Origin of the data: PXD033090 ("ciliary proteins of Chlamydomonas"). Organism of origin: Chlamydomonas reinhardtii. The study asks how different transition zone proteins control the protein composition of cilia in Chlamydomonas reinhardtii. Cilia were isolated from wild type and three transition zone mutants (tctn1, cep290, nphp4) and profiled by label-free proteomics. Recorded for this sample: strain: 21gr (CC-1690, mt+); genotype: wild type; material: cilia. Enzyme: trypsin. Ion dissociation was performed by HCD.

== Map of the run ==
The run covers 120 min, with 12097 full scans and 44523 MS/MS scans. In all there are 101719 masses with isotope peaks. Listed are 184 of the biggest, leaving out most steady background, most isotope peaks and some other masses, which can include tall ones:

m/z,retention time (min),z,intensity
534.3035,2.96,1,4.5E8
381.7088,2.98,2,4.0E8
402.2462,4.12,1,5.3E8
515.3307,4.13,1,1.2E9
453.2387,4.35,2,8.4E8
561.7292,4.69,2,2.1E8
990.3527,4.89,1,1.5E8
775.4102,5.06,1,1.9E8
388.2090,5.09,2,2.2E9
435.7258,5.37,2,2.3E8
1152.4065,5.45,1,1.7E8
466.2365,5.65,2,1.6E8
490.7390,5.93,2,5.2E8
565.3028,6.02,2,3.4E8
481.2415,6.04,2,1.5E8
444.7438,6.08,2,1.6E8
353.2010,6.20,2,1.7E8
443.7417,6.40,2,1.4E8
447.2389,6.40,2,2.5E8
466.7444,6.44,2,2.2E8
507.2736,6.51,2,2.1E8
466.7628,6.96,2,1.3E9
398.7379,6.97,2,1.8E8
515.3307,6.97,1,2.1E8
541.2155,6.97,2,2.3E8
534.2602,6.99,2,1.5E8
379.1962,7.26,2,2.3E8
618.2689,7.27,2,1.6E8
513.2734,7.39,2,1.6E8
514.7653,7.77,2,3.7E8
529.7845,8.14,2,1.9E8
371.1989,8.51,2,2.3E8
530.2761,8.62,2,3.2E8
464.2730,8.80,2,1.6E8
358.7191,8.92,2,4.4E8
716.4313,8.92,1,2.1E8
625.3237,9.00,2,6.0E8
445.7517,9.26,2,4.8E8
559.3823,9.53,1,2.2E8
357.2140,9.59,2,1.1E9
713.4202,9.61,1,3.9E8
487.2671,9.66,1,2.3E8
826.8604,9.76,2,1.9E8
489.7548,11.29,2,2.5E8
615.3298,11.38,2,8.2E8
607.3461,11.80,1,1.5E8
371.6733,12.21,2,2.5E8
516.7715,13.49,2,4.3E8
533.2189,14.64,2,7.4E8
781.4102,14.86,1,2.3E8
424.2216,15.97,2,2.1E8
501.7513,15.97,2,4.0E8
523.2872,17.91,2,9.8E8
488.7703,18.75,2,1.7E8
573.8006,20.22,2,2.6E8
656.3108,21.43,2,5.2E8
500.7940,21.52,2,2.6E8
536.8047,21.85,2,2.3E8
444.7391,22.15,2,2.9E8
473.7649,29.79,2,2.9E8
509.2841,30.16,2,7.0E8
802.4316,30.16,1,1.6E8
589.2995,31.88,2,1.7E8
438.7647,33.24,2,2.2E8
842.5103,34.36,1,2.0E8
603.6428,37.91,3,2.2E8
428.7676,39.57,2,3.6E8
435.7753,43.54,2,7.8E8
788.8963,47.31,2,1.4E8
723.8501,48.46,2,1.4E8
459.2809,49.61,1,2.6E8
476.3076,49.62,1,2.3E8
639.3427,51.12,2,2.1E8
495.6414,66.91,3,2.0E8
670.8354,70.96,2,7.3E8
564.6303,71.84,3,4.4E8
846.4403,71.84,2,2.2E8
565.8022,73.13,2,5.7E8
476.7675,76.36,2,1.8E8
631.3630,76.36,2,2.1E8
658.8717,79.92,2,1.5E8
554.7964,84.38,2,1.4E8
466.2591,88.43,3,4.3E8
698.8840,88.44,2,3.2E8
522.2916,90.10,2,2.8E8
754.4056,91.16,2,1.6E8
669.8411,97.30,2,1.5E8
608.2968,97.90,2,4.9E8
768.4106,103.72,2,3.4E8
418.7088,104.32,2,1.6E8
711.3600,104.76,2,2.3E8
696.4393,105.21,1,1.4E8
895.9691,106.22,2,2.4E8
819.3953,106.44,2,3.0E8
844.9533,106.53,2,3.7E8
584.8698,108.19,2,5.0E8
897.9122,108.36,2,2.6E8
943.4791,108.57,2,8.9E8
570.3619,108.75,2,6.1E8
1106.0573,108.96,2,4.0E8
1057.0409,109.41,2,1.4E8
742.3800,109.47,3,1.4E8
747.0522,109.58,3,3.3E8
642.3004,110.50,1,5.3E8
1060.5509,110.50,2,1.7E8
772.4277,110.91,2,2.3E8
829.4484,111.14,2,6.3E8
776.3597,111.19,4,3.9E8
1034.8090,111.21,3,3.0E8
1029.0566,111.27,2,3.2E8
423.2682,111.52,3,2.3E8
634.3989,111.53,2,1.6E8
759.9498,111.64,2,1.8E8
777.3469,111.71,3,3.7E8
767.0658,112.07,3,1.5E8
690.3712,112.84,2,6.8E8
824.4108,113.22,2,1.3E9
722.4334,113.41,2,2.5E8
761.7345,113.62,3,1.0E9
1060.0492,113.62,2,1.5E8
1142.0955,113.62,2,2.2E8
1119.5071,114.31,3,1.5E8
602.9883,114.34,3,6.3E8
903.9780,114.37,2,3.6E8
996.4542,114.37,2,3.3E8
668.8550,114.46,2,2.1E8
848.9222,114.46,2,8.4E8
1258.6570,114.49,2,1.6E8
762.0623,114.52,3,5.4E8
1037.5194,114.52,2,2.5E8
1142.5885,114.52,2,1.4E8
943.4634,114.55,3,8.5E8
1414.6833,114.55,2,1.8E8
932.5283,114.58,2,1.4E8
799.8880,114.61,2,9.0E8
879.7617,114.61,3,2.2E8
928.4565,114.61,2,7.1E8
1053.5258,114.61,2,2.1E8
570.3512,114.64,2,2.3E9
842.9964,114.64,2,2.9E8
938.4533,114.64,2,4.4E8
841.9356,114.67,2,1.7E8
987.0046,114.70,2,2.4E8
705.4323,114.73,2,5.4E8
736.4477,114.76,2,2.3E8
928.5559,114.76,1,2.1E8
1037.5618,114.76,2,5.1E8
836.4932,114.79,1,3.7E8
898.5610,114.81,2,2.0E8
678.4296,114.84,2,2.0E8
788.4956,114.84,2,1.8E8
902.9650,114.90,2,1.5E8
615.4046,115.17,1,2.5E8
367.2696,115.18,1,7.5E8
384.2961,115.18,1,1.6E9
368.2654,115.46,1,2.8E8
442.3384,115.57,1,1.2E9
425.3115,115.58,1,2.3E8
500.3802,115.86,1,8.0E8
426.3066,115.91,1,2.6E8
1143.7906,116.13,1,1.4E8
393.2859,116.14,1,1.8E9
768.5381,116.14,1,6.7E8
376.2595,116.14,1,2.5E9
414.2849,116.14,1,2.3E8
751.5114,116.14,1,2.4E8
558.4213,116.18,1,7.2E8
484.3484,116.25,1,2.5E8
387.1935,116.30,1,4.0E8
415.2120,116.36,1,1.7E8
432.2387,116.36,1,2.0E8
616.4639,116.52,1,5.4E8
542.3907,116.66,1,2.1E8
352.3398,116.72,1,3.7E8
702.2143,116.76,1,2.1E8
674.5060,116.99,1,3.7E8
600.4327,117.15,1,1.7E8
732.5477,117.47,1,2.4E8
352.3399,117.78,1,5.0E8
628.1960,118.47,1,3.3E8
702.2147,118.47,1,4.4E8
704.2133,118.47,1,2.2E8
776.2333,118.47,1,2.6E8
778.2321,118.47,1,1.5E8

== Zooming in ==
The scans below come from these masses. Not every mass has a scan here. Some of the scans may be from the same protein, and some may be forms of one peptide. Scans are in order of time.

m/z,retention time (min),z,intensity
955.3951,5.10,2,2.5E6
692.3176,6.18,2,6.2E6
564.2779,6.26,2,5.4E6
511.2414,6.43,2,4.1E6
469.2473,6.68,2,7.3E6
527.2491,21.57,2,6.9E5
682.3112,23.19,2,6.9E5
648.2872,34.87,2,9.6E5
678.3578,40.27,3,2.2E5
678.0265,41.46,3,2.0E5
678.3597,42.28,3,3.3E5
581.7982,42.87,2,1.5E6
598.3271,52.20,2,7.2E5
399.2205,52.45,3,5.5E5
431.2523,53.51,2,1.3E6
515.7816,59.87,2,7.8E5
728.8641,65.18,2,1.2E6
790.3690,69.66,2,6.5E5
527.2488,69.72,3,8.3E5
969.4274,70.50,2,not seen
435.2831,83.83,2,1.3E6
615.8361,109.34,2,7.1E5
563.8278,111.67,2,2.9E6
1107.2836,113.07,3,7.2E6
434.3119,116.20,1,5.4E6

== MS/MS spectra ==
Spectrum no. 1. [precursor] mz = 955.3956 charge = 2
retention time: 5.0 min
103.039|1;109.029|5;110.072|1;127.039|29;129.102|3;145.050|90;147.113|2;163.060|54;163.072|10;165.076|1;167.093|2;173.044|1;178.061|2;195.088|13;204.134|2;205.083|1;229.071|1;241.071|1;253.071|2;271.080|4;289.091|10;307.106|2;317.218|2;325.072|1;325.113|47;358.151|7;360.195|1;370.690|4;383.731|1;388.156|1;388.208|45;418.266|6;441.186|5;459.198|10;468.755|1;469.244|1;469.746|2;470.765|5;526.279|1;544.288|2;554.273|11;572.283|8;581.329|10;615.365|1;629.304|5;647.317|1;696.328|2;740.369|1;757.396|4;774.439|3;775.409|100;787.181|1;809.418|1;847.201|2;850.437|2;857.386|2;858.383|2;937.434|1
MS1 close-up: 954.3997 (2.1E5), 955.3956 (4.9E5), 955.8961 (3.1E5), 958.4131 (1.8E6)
Assignment: no confident match

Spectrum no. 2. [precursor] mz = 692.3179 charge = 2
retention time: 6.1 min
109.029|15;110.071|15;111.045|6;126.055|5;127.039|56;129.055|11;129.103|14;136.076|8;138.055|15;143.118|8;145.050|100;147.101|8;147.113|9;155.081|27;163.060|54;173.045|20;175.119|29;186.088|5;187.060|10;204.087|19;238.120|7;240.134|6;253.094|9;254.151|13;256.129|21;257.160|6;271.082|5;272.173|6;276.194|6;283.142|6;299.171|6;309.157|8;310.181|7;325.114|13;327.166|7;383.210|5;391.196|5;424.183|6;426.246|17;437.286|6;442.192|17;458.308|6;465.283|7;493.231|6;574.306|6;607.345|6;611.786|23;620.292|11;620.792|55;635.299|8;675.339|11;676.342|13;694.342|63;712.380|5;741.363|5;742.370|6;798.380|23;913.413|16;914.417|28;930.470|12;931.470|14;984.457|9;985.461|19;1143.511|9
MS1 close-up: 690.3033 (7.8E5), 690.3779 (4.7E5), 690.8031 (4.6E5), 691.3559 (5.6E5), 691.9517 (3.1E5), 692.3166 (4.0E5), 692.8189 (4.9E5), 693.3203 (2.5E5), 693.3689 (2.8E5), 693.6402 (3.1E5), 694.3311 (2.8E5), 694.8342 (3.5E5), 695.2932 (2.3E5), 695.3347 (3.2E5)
Assignment: GSPGTAN(+0.98)GGGGGSPPGR 0.90
Protein: Flagellar associated protein (CHLRE_09g387689v5, A0A2K3DDV4)
Peak annotations:
y1	175.119
y10	798.380
y4	426.246
y11	913.413
y15++	620.292
y12	984.457
y9	741.363

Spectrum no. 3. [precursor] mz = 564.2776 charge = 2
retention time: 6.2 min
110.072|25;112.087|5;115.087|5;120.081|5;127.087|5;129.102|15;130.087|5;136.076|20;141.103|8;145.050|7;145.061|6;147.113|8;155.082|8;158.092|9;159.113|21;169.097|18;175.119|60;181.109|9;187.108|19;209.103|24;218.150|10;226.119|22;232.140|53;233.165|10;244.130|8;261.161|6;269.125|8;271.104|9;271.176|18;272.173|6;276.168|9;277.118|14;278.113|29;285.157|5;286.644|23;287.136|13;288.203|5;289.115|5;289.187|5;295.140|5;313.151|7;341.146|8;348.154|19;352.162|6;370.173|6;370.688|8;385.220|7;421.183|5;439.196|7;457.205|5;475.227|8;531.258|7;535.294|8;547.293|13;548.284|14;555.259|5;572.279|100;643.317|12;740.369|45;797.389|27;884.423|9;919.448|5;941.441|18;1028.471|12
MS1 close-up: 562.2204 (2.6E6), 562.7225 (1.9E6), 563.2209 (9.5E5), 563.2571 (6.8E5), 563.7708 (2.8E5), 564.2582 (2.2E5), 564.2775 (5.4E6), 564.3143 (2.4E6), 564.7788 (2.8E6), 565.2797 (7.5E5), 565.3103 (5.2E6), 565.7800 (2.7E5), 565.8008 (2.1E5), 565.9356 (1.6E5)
Assignment: VSGSGPAPGADGR 0.99
Protein: Flagellar associated protein (CHLRE_09g387689v5, A0A2K3DDV4)
Peak annotations:
y6	572.279
y1	175.119
y2	232.140
y8	740.369
y9	797.389
y6++	286.644
b3-H2O	226.119
a2	159.113
b2	187.108
b2-H2O	169.097
y11	941.441
y12	1028.471
y7	643.317
y10	884.423
y1-NH3	158.092
int(GP)	155.082
int(PGAD)	341.146
b3	244.130
y5	475.227
y8++	370.688
b4-H2O	313.151
int(SG)	145.061
b5-H2O	370.173
int(SGSG)	289.115
immonium R-NH3	112.087
int(GP-CO)	127.087

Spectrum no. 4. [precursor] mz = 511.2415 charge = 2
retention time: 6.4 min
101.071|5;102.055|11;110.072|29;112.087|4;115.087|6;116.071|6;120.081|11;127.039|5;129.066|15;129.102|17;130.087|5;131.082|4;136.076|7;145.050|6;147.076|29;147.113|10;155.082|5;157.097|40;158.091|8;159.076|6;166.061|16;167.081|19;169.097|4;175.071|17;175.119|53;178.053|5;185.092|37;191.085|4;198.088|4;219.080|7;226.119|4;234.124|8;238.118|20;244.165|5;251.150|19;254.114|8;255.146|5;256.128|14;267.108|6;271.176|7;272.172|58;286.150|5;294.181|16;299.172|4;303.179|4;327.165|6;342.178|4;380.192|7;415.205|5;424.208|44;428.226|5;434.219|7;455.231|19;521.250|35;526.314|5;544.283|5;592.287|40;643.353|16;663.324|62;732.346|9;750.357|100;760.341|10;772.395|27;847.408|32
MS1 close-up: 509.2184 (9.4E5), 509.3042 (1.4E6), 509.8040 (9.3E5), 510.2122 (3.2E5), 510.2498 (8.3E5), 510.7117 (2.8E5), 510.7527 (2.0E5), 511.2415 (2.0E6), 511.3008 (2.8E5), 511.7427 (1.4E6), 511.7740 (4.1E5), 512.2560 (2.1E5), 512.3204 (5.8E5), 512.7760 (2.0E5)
Assignment: SSPSAASMQR 0.99
Protein: Flagellar associated protein (CHLRE_09g387689v5, A0A2K3DDV4)
Peak annotations:
y7	750.357
y6	663.324
y1	175.119
y8++	424.208
int(SP-CO)	157.097
y5	592.287
int(SP)	185.092
y4	521.250
y8	847.408
a2	147.076
int(PSA-H2O)	238.118
int(SP-H2O)	167.081
b2	175.071
int(PSA)	256.128
y7-H2O	732.346
y1-NH3	158.091
b3-H2O	254.114
y3	434.219
int(SM)	219.080
int(PSAA)	327.165
int(SA)	159.076
immonium Q	101.071
y2-NH3	286.150
y8-H2O++	415.205
int(SM-CO)	191.085
immonium R-NH3	112.087
int(SA-CO)	131.082
y2	303.179

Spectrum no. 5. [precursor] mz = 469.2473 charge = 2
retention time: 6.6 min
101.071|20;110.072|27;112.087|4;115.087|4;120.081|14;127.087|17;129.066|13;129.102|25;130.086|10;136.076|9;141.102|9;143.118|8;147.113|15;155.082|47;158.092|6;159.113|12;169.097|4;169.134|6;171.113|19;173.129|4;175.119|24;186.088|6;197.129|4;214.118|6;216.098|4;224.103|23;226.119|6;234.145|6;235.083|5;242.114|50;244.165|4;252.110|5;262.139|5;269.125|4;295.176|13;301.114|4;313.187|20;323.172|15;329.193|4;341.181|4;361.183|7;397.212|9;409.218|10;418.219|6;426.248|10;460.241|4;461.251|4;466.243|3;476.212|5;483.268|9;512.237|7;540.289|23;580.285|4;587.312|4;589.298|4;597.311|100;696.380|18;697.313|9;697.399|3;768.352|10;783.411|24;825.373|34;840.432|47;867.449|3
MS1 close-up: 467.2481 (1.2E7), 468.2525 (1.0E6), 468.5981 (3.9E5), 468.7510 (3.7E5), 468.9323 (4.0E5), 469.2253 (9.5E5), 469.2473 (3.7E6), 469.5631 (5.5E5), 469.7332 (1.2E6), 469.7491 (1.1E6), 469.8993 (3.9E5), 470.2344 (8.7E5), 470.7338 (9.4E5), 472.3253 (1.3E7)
Assignment: PGSVGGGPPGR 0.99
Protein: Flagellar associated protein (CHLRE_09g387689v5, A0A2K3DDV4)
Peak annotations:
y7	597.311
b3	242.114
y10	840.432
b2	155.082
y9	783.411
y1	175.119
b3-H2O	224.103
y6	540.289
a4	313.187
y8	696.380
a2	127.087
b4-H2O	323.172
y4-NH3	409.218
y4	426.248
y5	483.268
y1-NH3	158.092
a3	214.118
precursor-H2O++	460.241
b4	341.181
y7-NH3	580.285
y3	329.193
immonium R-NH3	112.087
int(GGGP)	269.125
y5-NH3	466.243

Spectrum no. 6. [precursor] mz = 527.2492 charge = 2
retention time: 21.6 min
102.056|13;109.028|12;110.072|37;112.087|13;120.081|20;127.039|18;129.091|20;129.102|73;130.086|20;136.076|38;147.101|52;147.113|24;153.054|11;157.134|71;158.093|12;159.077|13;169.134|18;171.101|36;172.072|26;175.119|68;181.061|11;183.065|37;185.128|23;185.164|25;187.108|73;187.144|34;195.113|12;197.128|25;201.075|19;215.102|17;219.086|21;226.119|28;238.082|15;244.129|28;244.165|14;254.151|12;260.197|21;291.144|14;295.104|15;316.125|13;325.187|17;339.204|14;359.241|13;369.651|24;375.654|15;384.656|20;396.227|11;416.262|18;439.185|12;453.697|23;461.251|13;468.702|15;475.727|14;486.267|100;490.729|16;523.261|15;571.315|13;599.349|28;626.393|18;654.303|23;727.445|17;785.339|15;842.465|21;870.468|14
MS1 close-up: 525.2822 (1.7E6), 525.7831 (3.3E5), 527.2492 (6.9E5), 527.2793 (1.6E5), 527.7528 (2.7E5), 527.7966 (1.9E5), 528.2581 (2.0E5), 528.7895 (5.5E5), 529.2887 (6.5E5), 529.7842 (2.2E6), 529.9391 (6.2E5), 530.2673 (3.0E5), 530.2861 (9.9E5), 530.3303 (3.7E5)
Assignment: unknown

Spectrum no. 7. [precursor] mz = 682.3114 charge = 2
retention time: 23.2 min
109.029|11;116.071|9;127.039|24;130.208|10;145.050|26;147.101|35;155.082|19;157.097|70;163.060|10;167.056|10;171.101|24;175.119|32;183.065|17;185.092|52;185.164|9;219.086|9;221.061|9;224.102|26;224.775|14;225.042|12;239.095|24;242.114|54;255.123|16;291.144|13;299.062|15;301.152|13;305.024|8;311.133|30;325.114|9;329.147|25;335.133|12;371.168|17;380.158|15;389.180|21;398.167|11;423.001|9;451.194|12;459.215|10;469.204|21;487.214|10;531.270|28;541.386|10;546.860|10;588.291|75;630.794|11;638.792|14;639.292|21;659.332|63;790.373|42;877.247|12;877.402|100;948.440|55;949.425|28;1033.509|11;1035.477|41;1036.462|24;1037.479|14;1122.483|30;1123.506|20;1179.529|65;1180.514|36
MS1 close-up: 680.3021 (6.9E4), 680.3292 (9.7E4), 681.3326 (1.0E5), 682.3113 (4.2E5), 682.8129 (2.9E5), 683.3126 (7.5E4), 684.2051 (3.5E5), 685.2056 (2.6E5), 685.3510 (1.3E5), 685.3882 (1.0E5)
Assignment: SPGSSASMAGPAGMR 0.99
Protein: Flagellar associated protein (CHLRE_09g387689v5, A0A2K3DDV4)
Peak annotations:
y9	877.402
y6	588.291
a2	157.097
y13	1179.529
y7	659.332
y10	948.440
b3	242.114
b2	185.092
y8	790.373
y11	1035.477
y1	175.119
b4-H2O	311.133
y5	531.270
b3-H2O	224.102
b4	329.147
b6-H2O	469.204
y14++ isotope	639.292
int(PG)	155.082
y14++	638.792
a4	301.152
b5-H2O	398.167
b6	487.214

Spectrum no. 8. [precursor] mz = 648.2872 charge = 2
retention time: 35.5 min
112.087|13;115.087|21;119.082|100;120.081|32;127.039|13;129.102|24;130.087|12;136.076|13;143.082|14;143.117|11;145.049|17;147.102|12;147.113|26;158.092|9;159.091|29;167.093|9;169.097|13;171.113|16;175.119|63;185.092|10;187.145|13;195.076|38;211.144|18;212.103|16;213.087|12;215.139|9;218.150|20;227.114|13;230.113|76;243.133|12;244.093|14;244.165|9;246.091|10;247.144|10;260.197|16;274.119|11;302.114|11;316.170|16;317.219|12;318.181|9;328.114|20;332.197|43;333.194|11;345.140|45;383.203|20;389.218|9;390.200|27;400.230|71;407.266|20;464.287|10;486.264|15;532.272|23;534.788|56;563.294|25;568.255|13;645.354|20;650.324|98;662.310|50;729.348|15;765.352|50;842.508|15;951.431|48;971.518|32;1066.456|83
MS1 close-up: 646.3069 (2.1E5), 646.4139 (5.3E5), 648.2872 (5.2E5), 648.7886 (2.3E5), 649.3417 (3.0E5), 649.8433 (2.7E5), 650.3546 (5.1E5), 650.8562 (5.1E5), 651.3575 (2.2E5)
Assignment: TQDWDSYPAGR 0.99
Protein: methylenetetrahydrofolate reductase (NADH) (CHLRE_10g433600v5, A0A2K3DA10)
Peak annotations:
y6	650.324
y9	1066.456
b2	230.113
y4	400.230
y1	175.119
y7	765.352
y8	951.431
b3	345.140
immonium W	159.091
y5	563.294
y4-NH3	383.203
b3-NH3	328.114
b2-H2O	212.103
int(QD)	244.093
int(PA)	169.097
immonium Y	136.076
immonium R-NH3	112.087
b2-NH3	213.087
int(DW)	302.114
int(DW-CO)	274.119
y1-NH3	158.092

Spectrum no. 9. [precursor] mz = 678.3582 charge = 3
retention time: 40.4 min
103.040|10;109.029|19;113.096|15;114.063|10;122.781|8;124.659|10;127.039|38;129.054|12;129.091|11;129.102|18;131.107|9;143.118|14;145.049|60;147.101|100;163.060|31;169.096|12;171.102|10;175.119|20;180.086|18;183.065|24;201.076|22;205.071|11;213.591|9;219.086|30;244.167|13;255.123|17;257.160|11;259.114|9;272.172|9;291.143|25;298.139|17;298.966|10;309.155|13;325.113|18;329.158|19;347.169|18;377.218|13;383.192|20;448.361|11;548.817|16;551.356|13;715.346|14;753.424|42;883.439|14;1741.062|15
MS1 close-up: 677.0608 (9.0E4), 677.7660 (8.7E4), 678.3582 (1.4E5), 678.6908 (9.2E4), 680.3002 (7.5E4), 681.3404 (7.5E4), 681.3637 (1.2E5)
Assignment: RGDGSGGKPAPAEVPAAPLER as its M+1 isotope 0.85
Protein: Flagellar associated protein (CHLRE_09g387689v5, A0A2K3DDV4)
Peak annotations:
y7	753.424
y1	175.119
b3	329.158
b8	715.346
b10	883.439
y7++	377.218

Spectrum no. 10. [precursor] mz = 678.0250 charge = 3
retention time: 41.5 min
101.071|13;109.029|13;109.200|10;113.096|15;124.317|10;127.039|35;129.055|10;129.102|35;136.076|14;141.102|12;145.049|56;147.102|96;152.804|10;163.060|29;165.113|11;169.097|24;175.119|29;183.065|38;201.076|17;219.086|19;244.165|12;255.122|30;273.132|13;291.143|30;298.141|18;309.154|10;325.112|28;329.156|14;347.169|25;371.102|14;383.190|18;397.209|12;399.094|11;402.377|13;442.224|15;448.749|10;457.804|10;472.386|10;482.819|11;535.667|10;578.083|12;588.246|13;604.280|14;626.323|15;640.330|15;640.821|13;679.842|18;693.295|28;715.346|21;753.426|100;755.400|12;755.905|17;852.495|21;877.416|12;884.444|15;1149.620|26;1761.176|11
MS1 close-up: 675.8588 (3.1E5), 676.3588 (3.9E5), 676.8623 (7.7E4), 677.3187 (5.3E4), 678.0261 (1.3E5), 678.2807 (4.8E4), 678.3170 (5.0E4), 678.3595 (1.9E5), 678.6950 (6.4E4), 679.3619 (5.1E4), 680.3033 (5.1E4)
Assignment: RGDGSGGKPAPAEVPAAPLER 0.90
Protein: Flagellar associated protein (CHLRE_09g387689v5, A0A2K3DDV4)
Peak annotations:
y7	753.426
y1	175.119
y11	1149.620
b8	715.346
y8	852.495
int(PAE)	298.141
b15-H2O++	679.842
b14++	640.330
b10++	442.224
b3	329.156
int(PAEV)	397.209

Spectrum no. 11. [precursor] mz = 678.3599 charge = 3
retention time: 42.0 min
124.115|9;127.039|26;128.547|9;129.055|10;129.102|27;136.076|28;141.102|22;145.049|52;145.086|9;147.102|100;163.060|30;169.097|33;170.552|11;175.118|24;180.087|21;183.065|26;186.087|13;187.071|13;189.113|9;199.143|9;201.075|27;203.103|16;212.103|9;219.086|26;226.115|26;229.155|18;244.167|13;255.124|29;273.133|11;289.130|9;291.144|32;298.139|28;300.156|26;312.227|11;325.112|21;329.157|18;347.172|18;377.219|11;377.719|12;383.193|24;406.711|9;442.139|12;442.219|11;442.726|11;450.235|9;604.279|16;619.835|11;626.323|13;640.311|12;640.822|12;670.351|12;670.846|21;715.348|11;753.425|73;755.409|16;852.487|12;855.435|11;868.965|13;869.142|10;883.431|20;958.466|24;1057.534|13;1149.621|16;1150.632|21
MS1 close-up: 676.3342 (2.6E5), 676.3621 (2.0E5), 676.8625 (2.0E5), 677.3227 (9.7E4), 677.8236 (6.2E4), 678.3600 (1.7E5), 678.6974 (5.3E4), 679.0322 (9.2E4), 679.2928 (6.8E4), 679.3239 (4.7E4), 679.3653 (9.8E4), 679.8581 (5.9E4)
Assignment: RGDGSGGKPAPAEVPAAPLER as its M+1 isotope 0.90
Protein: Flagellar associated protein (CHLRE_09g387689v5, A0A2K3DDV4)
Peak annotations:
y7	753.425
y1	175.118
y11 isotope	1150.632
b10	883.431
b3	329.157
y11	1149.621
b14++	640.311
y8	852.487
y7++ isotope	377.719
a10	855.435
b8	715.348
y7++	377.219
b10++	442.219
b9++	406.711

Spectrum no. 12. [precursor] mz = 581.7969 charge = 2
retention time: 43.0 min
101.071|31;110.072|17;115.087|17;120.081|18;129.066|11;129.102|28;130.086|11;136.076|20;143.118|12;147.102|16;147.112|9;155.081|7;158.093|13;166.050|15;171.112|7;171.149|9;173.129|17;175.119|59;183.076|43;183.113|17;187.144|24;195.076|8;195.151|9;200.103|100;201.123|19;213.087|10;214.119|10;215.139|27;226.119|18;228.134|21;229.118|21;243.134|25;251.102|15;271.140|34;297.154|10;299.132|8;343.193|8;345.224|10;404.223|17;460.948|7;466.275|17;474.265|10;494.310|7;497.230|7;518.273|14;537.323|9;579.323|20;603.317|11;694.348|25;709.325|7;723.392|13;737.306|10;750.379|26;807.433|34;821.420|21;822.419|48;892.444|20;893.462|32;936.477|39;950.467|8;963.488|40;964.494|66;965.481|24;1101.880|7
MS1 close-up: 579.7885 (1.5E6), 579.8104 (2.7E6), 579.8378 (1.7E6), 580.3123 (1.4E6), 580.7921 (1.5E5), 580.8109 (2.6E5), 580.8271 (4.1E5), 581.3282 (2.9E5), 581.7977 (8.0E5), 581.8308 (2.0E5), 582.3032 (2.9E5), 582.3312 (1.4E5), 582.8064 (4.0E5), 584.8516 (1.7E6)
Assignment: AQAAAFEEGLR 0.99
Protein: Flagellar associated protein (CHLRE_09g387689v5, A0A2K3DDV4)
Peak annotations:
b2	200.103
y1	175.119
b2-NH3	183.076
y9	963.488
b3	271.140
immonium Q	101.071
y6	750.379
y7	821.420
y8	892.444
immonium F	120.081
y1-NH3	158.093
y5	603.317
int(AAA)	214.119
y3	345.224
y4	474.265

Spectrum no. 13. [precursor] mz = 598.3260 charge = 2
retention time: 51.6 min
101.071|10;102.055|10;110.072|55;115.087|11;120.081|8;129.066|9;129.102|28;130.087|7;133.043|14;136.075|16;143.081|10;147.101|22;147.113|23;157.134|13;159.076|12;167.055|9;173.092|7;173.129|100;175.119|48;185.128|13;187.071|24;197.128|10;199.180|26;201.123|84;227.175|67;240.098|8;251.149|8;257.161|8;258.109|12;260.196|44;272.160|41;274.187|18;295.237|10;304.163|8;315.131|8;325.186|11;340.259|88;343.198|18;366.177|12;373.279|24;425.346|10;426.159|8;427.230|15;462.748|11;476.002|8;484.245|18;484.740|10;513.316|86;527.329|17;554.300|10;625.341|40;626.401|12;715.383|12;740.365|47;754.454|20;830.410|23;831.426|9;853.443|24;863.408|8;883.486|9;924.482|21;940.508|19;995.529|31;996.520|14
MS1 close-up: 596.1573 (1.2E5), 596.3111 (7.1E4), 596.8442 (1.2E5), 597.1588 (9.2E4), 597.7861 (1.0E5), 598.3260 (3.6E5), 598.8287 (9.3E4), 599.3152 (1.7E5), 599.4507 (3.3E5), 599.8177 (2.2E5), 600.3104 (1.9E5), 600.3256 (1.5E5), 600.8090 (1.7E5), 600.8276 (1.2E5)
Assignment: SLAAIDAHLER 0.99
Protein: Flagellar associated protein (CHLRE_09g387689v5, A0A2K3DDV4)
Peak annotations:
a2	173.129
b2	201.123
immonium H	110.072
y1	175.119
y6	740.365
b3	272.160
y5	625.341
y9	995.529
y8	924.482
b4	343.198
y7++	427.230
b4-H2O	325.186
y8++	462.748
y4	554.300
immonium E	102.055
y2	304.163
Looks chimeric with: ADAGEQLPQLR/2 at m/z 599.32, with b2 187.071, b3 258.109, b4 315.131, y4 513.316, y5 626.401, y6 754.454

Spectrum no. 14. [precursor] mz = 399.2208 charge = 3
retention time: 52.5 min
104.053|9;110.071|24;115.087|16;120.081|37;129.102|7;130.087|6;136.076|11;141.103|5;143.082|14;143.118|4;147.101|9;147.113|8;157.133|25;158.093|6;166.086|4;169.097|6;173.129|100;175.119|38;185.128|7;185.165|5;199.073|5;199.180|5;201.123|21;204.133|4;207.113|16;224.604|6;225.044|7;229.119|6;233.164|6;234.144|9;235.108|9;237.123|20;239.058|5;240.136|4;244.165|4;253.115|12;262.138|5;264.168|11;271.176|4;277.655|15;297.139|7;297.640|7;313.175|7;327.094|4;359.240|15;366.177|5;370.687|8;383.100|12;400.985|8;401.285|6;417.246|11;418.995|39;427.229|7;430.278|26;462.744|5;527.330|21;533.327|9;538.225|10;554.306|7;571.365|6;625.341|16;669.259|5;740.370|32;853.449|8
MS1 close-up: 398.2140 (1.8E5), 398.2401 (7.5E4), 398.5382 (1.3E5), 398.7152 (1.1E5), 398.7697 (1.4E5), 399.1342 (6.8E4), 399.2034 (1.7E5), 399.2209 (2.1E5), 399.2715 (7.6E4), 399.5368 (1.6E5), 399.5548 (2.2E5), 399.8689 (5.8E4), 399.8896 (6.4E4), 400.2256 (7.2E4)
Same neutral mass as scan 13, in a different charge state. Recurring here: that scan's b2, y1, y4, y5, y6, y7++ and y8++.
Assignment: SLAAIDAHLER 0.99
Protein: Flagellar associated protein (CHLRE_09g387689v5, A0A2K3DDV4)
Peak annotations:
a2	173.129
y1	175.119
y6	740.370
immonium H	110.071
b2	201.123
y5	625.341
y4++	277.655
y3	417.246
y7	853.449
y6++	370.687
y7++	427.229
y5++	313.175
y4	554.306
y1-NH3	158.093
y8++	462.744
a3	244.165
Looks chimeric with: DLHDGMPAALR/3 at m/z 399.20, with b2 229.119, y3 359.240, b3 366.177, y4 430.278, y5 527.330, b5 538.225

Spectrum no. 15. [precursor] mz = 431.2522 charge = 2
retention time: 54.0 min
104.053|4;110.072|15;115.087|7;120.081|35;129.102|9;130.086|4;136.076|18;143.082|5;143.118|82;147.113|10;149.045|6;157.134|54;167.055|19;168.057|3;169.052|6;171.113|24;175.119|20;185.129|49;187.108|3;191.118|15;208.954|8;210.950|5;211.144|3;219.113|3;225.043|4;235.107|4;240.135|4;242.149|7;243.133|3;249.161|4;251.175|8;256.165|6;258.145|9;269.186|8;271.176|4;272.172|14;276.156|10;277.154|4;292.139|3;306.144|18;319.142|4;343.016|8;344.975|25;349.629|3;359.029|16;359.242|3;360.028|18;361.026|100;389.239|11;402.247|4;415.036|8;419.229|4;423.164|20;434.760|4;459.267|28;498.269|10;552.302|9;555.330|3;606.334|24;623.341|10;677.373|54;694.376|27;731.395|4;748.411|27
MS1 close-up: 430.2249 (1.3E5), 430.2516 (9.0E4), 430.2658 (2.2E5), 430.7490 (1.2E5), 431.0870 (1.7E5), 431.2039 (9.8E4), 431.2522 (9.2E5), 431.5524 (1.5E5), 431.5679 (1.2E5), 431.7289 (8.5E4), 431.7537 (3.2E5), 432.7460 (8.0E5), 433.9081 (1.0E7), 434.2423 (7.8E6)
Assignment: LAAFGNLR 0.99
Protein: Flagellar associated protein (CHLRE_09g387689v5, A0A2K3DDV4)
Peak annotations:
a2	157.134
y6	677.373
b2	185.129
immonium F	120.081
y4	459.267
y7	748.411
y5	606.334
y1	175.119
b3	256.165
y3	402.247
int(FGN)	319.142
y2-NH3	271.176

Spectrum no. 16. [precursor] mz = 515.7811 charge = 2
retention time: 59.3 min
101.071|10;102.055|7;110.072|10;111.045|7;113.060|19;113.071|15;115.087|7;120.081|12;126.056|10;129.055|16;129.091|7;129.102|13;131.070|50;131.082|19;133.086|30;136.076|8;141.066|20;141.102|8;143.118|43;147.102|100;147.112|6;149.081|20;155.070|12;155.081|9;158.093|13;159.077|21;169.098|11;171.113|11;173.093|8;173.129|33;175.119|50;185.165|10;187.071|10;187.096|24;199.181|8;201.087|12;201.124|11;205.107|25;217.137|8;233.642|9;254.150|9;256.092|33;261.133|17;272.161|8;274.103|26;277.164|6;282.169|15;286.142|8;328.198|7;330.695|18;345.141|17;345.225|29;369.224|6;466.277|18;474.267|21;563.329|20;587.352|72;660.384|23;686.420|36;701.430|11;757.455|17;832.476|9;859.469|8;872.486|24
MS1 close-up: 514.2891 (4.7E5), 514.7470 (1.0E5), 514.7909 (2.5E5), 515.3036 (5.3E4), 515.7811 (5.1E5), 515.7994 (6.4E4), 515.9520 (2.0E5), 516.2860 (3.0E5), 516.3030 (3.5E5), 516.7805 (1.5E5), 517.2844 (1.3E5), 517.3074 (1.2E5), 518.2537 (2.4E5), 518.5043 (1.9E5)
Assignment: GTDAVLEGLR 0.99
Protein: Flagellar associated protein (CHLRE_09g387689v5, A0A2K3DDV4)
Peak annotations:
y5	587.352
y1	175.119
y6	686.420
b3-H2O	256.092
y3	345.225
b3	274.103
y8	872.486
b2	159.077
y4	474.267
b2-H2O	141.066
a2	131.082
b4	345.141
y7	757.455
y1-NH3	158.093
int(DAV)	286.142
y3-NH3	328.198
immonium E	102.055

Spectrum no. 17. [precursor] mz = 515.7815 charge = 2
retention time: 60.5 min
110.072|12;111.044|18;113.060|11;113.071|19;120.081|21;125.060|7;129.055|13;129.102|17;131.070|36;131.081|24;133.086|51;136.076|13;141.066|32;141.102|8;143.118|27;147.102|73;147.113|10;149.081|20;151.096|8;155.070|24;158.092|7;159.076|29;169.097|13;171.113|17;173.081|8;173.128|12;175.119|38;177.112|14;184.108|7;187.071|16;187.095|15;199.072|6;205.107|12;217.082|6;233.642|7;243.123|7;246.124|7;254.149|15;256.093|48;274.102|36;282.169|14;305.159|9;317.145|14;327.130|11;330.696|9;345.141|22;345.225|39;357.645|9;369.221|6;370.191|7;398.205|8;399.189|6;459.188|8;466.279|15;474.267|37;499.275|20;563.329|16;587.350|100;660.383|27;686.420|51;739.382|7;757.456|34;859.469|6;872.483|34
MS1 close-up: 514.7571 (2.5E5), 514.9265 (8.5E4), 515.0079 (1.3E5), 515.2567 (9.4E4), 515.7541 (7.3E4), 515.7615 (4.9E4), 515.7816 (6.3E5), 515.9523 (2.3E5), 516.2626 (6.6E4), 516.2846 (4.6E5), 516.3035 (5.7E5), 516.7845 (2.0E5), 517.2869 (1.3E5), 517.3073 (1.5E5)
Same precursor as scan 16. Shared peaks include scan 16's b4, y1, y3, y4, y5, y6, y7 and y8.
Assignment: GTDAVLEGLR 0.99
Protein: Flagellar associated protein (CHLRE_09g387689v5, A0A2K3DDV4)
Peak annotations:
y5	587.350
y6	686.420
b3-H2O	256.093
y3	345.225
y1	175.119
y4	474.267
b3	274.102
y7	757.456
y8	872.483
b2-H2O	141.066
b2	159.076
int(AV-CO)	143.118
a2	131.081
b4	345.141
int(AV)	171.113
int(DA)	187.071
a4	317.145
b4-H2O	327.130
y1-NH3	158.092
int(TD-H2O)	199.072
int(TD)	217.082

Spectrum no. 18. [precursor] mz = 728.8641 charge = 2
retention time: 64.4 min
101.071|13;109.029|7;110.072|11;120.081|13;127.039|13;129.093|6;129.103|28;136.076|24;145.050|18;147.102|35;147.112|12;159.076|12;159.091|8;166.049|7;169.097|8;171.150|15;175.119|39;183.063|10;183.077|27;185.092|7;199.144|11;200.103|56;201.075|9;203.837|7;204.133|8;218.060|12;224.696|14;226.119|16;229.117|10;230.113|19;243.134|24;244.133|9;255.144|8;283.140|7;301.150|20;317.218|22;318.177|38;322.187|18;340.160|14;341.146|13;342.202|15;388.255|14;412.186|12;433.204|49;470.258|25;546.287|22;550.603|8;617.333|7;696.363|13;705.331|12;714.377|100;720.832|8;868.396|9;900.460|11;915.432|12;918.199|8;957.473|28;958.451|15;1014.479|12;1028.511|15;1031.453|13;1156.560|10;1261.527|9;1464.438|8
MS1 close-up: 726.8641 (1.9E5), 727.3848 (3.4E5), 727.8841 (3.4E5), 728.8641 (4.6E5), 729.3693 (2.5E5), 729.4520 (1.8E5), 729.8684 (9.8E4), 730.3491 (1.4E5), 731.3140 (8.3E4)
Assignment: AQTGAAGWPALN(+0.98)GGGK 0.99
Protein: Flagellar associated protein (CHLRE_09g387689v5, A0A2K3DDV4)
Peak annotations:
y8	714.377
b2	200.103
y5	433.204
y4	318.177
y10	957.473
y1-H2O	129.103
b2-NH3	183.077
y6	546.287
b3	301.150
int(QT)	230.113
y11	1028.511
b4-H2O	340.160
immonium Q	101.071
b4-NH3	341.146
b5-NH3	412.186
int(TG)	159.076
y1	147.112
y9	900.460
y13	1156.560
int(LN(+0.98))	229.117
int(PA)	169.097
immonium W	159.091
y2	204.133
b3-H2O	283.140
y7	617.333

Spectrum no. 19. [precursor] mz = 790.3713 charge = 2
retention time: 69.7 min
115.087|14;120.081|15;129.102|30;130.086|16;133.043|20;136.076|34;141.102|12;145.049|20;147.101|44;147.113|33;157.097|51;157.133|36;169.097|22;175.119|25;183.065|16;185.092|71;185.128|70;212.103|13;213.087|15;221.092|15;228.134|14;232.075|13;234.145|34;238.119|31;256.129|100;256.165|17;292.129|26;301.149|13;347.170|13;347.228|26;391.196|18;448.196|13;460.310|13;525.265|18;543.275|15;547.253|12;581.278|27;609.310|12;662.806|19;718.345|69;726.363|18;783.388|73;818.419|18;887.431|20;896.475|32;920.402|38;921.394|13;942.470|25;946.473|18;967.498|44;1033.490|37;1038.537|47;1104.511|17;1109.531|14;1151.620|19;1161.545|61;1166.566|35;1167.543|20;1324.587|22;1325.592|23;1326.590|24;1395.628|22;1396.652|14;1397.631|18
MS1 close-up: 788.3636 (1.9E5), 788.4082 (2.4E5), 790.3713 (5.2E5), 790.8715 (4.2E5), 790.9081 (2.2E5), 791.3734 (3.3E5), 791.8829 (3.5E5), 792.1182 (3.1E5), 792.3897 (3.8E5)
Assignment: SPAYGALSDHQFMR 0.99
Protein: methylenetetrahydrofolate reductase (NADH) (CHLRE_10g433600v5, A0A2K3DA10)
Peak annotations:
b3	256.129
b2	185.092
y5	718.345
y10	1161.545
a2	157.097
y7	920.402
y8	1033.490
immonium Y	136.076
b3-H2O	238.119
y4	581.278
int(AYG)	292.129
y1	175.119
y11 2nd isotope	1326.590
y11 isotope	1325.592
y11	1324.587
y12	1395.628
y11++	662.806
y9	1104.511
immonium F	120.081
a3	228.134
b6	547.253
Looks chimeric with: ASAAELAALGSAAGHAGR/2 at m/z 790.91, with b4 301.149, b6 543.275, y8 726.363, y9 783.388, y12 1038.537, y13 1151.620

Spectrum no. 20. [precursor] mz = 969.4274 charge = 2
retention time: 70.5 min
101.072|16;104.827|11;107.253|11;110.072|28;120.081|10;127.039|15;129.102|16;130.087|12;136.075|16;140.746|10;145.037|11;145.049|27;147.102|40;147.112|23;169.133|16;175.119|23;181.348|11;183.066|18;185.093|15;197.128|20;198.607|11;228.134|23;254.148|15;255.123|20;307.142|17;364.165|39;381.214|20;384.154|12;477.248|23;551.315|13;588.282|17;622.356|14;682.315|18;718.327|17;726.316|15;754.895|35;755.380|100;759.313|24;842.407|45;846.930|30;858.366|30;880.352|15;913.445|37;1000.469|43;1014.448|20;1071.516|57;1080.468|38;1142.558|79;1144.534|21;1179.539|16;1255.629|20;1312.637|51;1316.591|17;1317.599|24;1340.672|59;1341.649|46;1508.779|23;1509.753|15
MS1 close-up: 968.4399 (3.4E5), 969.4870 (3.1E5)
Assignment: GANDTYHVSLC(+57.02)DQLGC(+57.02)K 0.99
Protein: Flagellar associated protein (CHLRE_09g387689v5, A0A2K3DDV4)
Peak annotations:
y3	364.165
y9	1080.468
b8	858.366
immonium H	110.072
b7	759.313
y11 isotope	1317.599
y4	477.248
y1	147.112
y2	307.142
y11	1316.591
y5-NH3	588.282
immonium Y	136.075
y1-H2O	129.102
y10	1179.539
a2	101.072
y7	880.352
y1-NH3	130.087

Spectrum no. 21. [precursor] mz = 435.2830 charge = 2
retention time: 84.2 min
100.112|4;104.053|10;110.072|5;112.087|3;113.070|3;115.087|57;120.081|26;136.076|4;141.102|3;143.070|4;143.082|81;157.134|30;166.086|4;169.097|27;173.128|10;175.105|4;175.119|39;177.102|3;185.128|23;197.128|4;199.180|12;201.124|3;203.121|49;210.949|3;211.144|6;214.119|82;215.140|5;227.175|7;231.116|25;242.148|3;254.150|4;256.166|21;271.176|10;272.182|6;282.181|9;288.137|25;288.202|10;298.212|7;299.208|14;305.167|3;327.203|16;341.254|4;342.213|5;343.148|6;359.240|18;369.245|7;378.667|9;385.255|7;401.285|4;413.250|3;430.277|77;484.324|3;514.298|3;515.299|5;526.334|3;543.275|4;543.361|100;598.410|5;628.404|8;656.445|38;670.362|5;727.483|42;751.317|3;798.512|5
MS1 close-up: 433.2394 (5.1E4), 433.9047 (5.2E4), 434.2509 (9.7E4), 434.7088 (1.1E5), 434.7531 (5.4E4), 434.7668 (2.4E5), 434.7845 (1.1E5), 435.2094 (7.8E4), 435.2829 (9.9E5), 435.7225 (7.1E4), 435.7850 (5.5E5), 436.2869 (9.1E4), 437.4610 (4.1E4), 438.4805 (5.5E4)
Assignment: AAALLAALR 0.99
Protein: Flagellar associated protein (CHLRE_09g387689v5, A0A2K3DDV4)
Peak annotations:
y5	543.361
b3	214.119
b2	143.082
y4	430.277
a2	115.087
y7	727.483
y1	175.119
y6	656.445
int(AL-CO)	157.134
int(AL)	185.128
int(AAL)	256.166
y3	359.240
b4	327.203
a4	299.208
int(LL-CO)	199.180
y2-NH3	271.176
y2	288.202
int(ALL)	298.212
int(LL)	227.175
y5++	272.182
y8	798.512
y3-NH3	342.213
y4-NH3	413.250
y5-NH3	526.334
immonium R-NH3	112.087

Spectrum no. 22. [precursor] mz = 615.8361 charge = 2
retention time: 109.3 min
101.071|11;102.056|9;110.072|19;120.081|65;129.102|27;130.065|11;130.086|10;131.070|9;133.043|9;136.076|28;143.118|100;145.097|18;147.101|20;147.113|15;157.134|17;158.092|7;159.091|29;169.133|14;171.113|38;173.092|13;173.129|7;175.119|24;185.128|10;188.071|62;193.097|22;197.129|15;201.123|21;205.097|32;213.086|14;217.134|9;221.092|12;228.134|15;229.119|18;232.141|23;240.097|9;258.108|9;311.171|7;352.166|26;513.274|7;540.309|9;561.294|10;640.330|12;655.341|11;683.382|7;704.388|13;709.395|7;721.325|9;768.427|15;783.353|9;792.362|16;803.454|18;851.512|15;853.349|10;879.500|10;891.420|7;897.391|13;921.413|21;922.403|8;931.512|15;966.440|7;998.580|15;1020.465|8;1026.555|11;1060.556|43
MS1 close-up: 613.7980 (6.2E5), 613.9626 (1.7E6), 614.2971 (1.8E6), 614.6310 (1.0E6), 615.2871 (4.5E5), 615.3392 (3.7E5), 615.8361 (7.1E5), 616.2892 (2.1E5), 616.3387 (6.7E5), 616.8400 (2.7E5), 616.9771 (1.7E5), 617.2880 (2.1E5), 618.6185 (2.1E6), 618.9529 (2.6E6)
Assignment: AVEQVRPVFW 0.99
Protein: methylenetetrahydrofolate reductase (NADH) (CHLRE_10g433600v5, A0A2K3DA10)
Peak annotations:
a2	143.118
immonium F	120.081
y8	1060.556
b2	171.113
y1	205.097
immonium W	159.091
y2	352.166
y6	803.454
a8	851.512
y7	931.512
y5	704.388
immonium Q	101.071
b8	879.500
immonium E	102.056
b6	683.382
int(EQVR)	513.274

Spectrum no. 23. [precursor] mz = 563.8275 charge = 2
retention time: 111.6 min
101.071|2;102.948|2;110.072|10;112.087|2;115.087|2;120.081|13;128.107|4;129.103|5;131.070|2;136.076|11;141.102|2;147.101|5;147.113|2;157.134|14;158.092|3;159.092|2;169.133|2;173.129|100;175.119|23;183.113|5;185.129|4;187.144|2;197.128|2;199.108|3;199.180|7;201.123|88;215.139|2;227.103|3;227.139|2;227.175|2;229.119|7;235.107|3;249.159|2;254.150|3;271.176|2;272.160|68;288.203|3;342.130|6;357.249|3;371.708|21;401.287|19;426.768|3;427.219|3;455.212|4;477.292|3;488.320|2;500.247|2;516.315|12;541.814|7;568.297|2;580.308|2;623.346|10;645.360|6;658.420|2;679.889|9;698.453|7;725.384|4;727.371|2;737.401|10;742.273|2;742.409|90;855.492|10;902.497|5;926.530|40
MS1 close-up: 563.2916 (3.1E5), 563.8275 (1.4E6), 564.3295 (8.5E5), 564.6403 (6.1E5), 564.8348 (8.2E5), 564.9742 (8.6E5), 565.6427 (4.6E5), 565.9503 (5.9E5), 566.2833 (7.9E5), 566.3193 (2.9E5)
Assignment: SIALPEDILR 0.99
Protein: Flagellar associated protein (CHLRE_09g387689v5, A0A2K3DDV4)
Peak annotations:
a2	173.129
y6	742.409
b2	201.123
b3	272.160
y8	926.530
y1	175.119
y6++	371.708
y3	401.287
int(IA-CO)	157.134
y4	516.315
y7	855.492
int(IL-CO)	199.180
int(DI)	229.119
int(PED)	342.130
y5	645.360
b2-H2O	183.113
int(IA)	185.129
y6-NH3	725.384
int(LPED)	455.212
y1-NH3	158.092
b3-H2O	254.150
y2	288.203
int(PE)	227.103
int(PE-CO)	199.108
y2-NH3	271.176
immonium R-NH3	112.087
int(PEDIL)	568.297
int(IL)	227.175

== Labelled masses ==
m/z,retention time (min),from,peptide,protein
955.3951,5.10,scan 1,unassigned,-
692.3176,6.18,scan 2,GSPGTAN(+0.98)GGGGGSPPGR,Flagellar associated protein (A0A2K3DDV4)
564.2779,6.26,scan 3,VSGSGPAPGADGR,Flagellar associated protein (A0A2K3DDV4)
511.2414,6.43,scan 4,SSPSAASMQR,Flagellar associated protein (A0A2K3DDV4)
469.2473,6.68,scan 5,PGSVGGGPPGR,Flagellar associated protein (A0A2K3DDV4)
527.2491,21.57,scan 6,unassigned,-
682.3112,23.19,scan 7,SPGSSASMAGPAGMR,Flagellar associated protein (A0A2K3DDV4)
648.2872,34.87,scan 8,TQDWDSYPAGR,methylenetetrahydrofolate reductase (NADH) (A0A2K3DA10)
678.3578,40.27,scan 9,RGDGSGGKPAPAEVPAAPLER as its M+1 isotope,Flagellar associated protein (A0A2K3DDV4)
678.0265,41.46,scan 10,RGDGSGGKPAPAEVPAAPLER,Flagellar associated protein (A0A2K3DDV4)
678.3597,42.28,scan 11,RGDGSGGKPAPAEVPAAPLER as its M+1 isotope,Flagellar associated protein (A0A2K3DDV4)
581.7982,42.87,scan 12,AQAAAFEEGLR,Flagellar associated protein (A0A2K3DDV4)
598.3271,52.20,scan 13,SLAAIDAHLER,Flagellar associated protein (A0A2K3DDV4)
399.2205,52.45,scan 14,SLAAIDAHLER,Flagellar associated protein (A0A2K3DDV4)
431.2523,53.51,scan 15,LAAFGNLR,Flagellar associated protein (A0A2K3DDV4)
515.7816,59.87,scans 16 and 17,GTDAVLEGLR,Flagellar associated protein (A0A2K3DDV4)
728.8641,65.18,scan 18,AQTGAAGWPALN(+0.98)GGGK,Flagellar associated protein (A0A2K3DDV4)
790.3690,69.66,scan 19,SPAYGALSDHQFMR,methylenetetrahydrofolate reductase (NADH) (A0A2K3DA10)
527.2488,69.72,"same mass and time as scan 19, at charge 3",SPAYGALSDHQFMR,methylenetetrahydrofolate reductase (NADH) (A0A2K3DA10)
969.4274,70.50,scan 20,GANDTYHVSLC(+57.02)DQLGC(+57.02)K,Flagellar associated protein (A0A2K3DDV4)
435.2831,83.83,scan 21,AAALLAALR,Flagellar associated protein (A0A2K3DDV4)
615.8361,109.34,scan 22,AVEQVRPVFW,methylenetetrahydrofolate reductase (NADH) (A0A2K3DA10)
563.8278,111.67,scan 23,SIALPEDILR,Flagellar associated protein (A0A2K3DDV4)
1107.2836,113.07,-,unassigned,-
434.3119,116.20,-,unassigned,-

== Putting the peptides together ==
- Scans 2, 3, 4, 5, 7, 9, 10, 11, 12, 13, 14, 15, 16, 17, 18, 20, 21 and 23: 14 peptides of Flagellar associated protein (CHLRE_09g387689v5, A0A2K3DDV4). These scans cover residues 312-319, 385-393, 552-584, 702-711, 797-807, 904-914, 1009-1021, 1037-1110 and 1265-1274 of its 1638 residues.
- Scans 8, 19 and 22: 3 peptides of methylenetetrahydrofolate reductase (NADH) (CHLRE_10g433600v5, A0A2K3DA10). These scans cover residues 325-334, 345-355 and 361-374 of its 600 residues.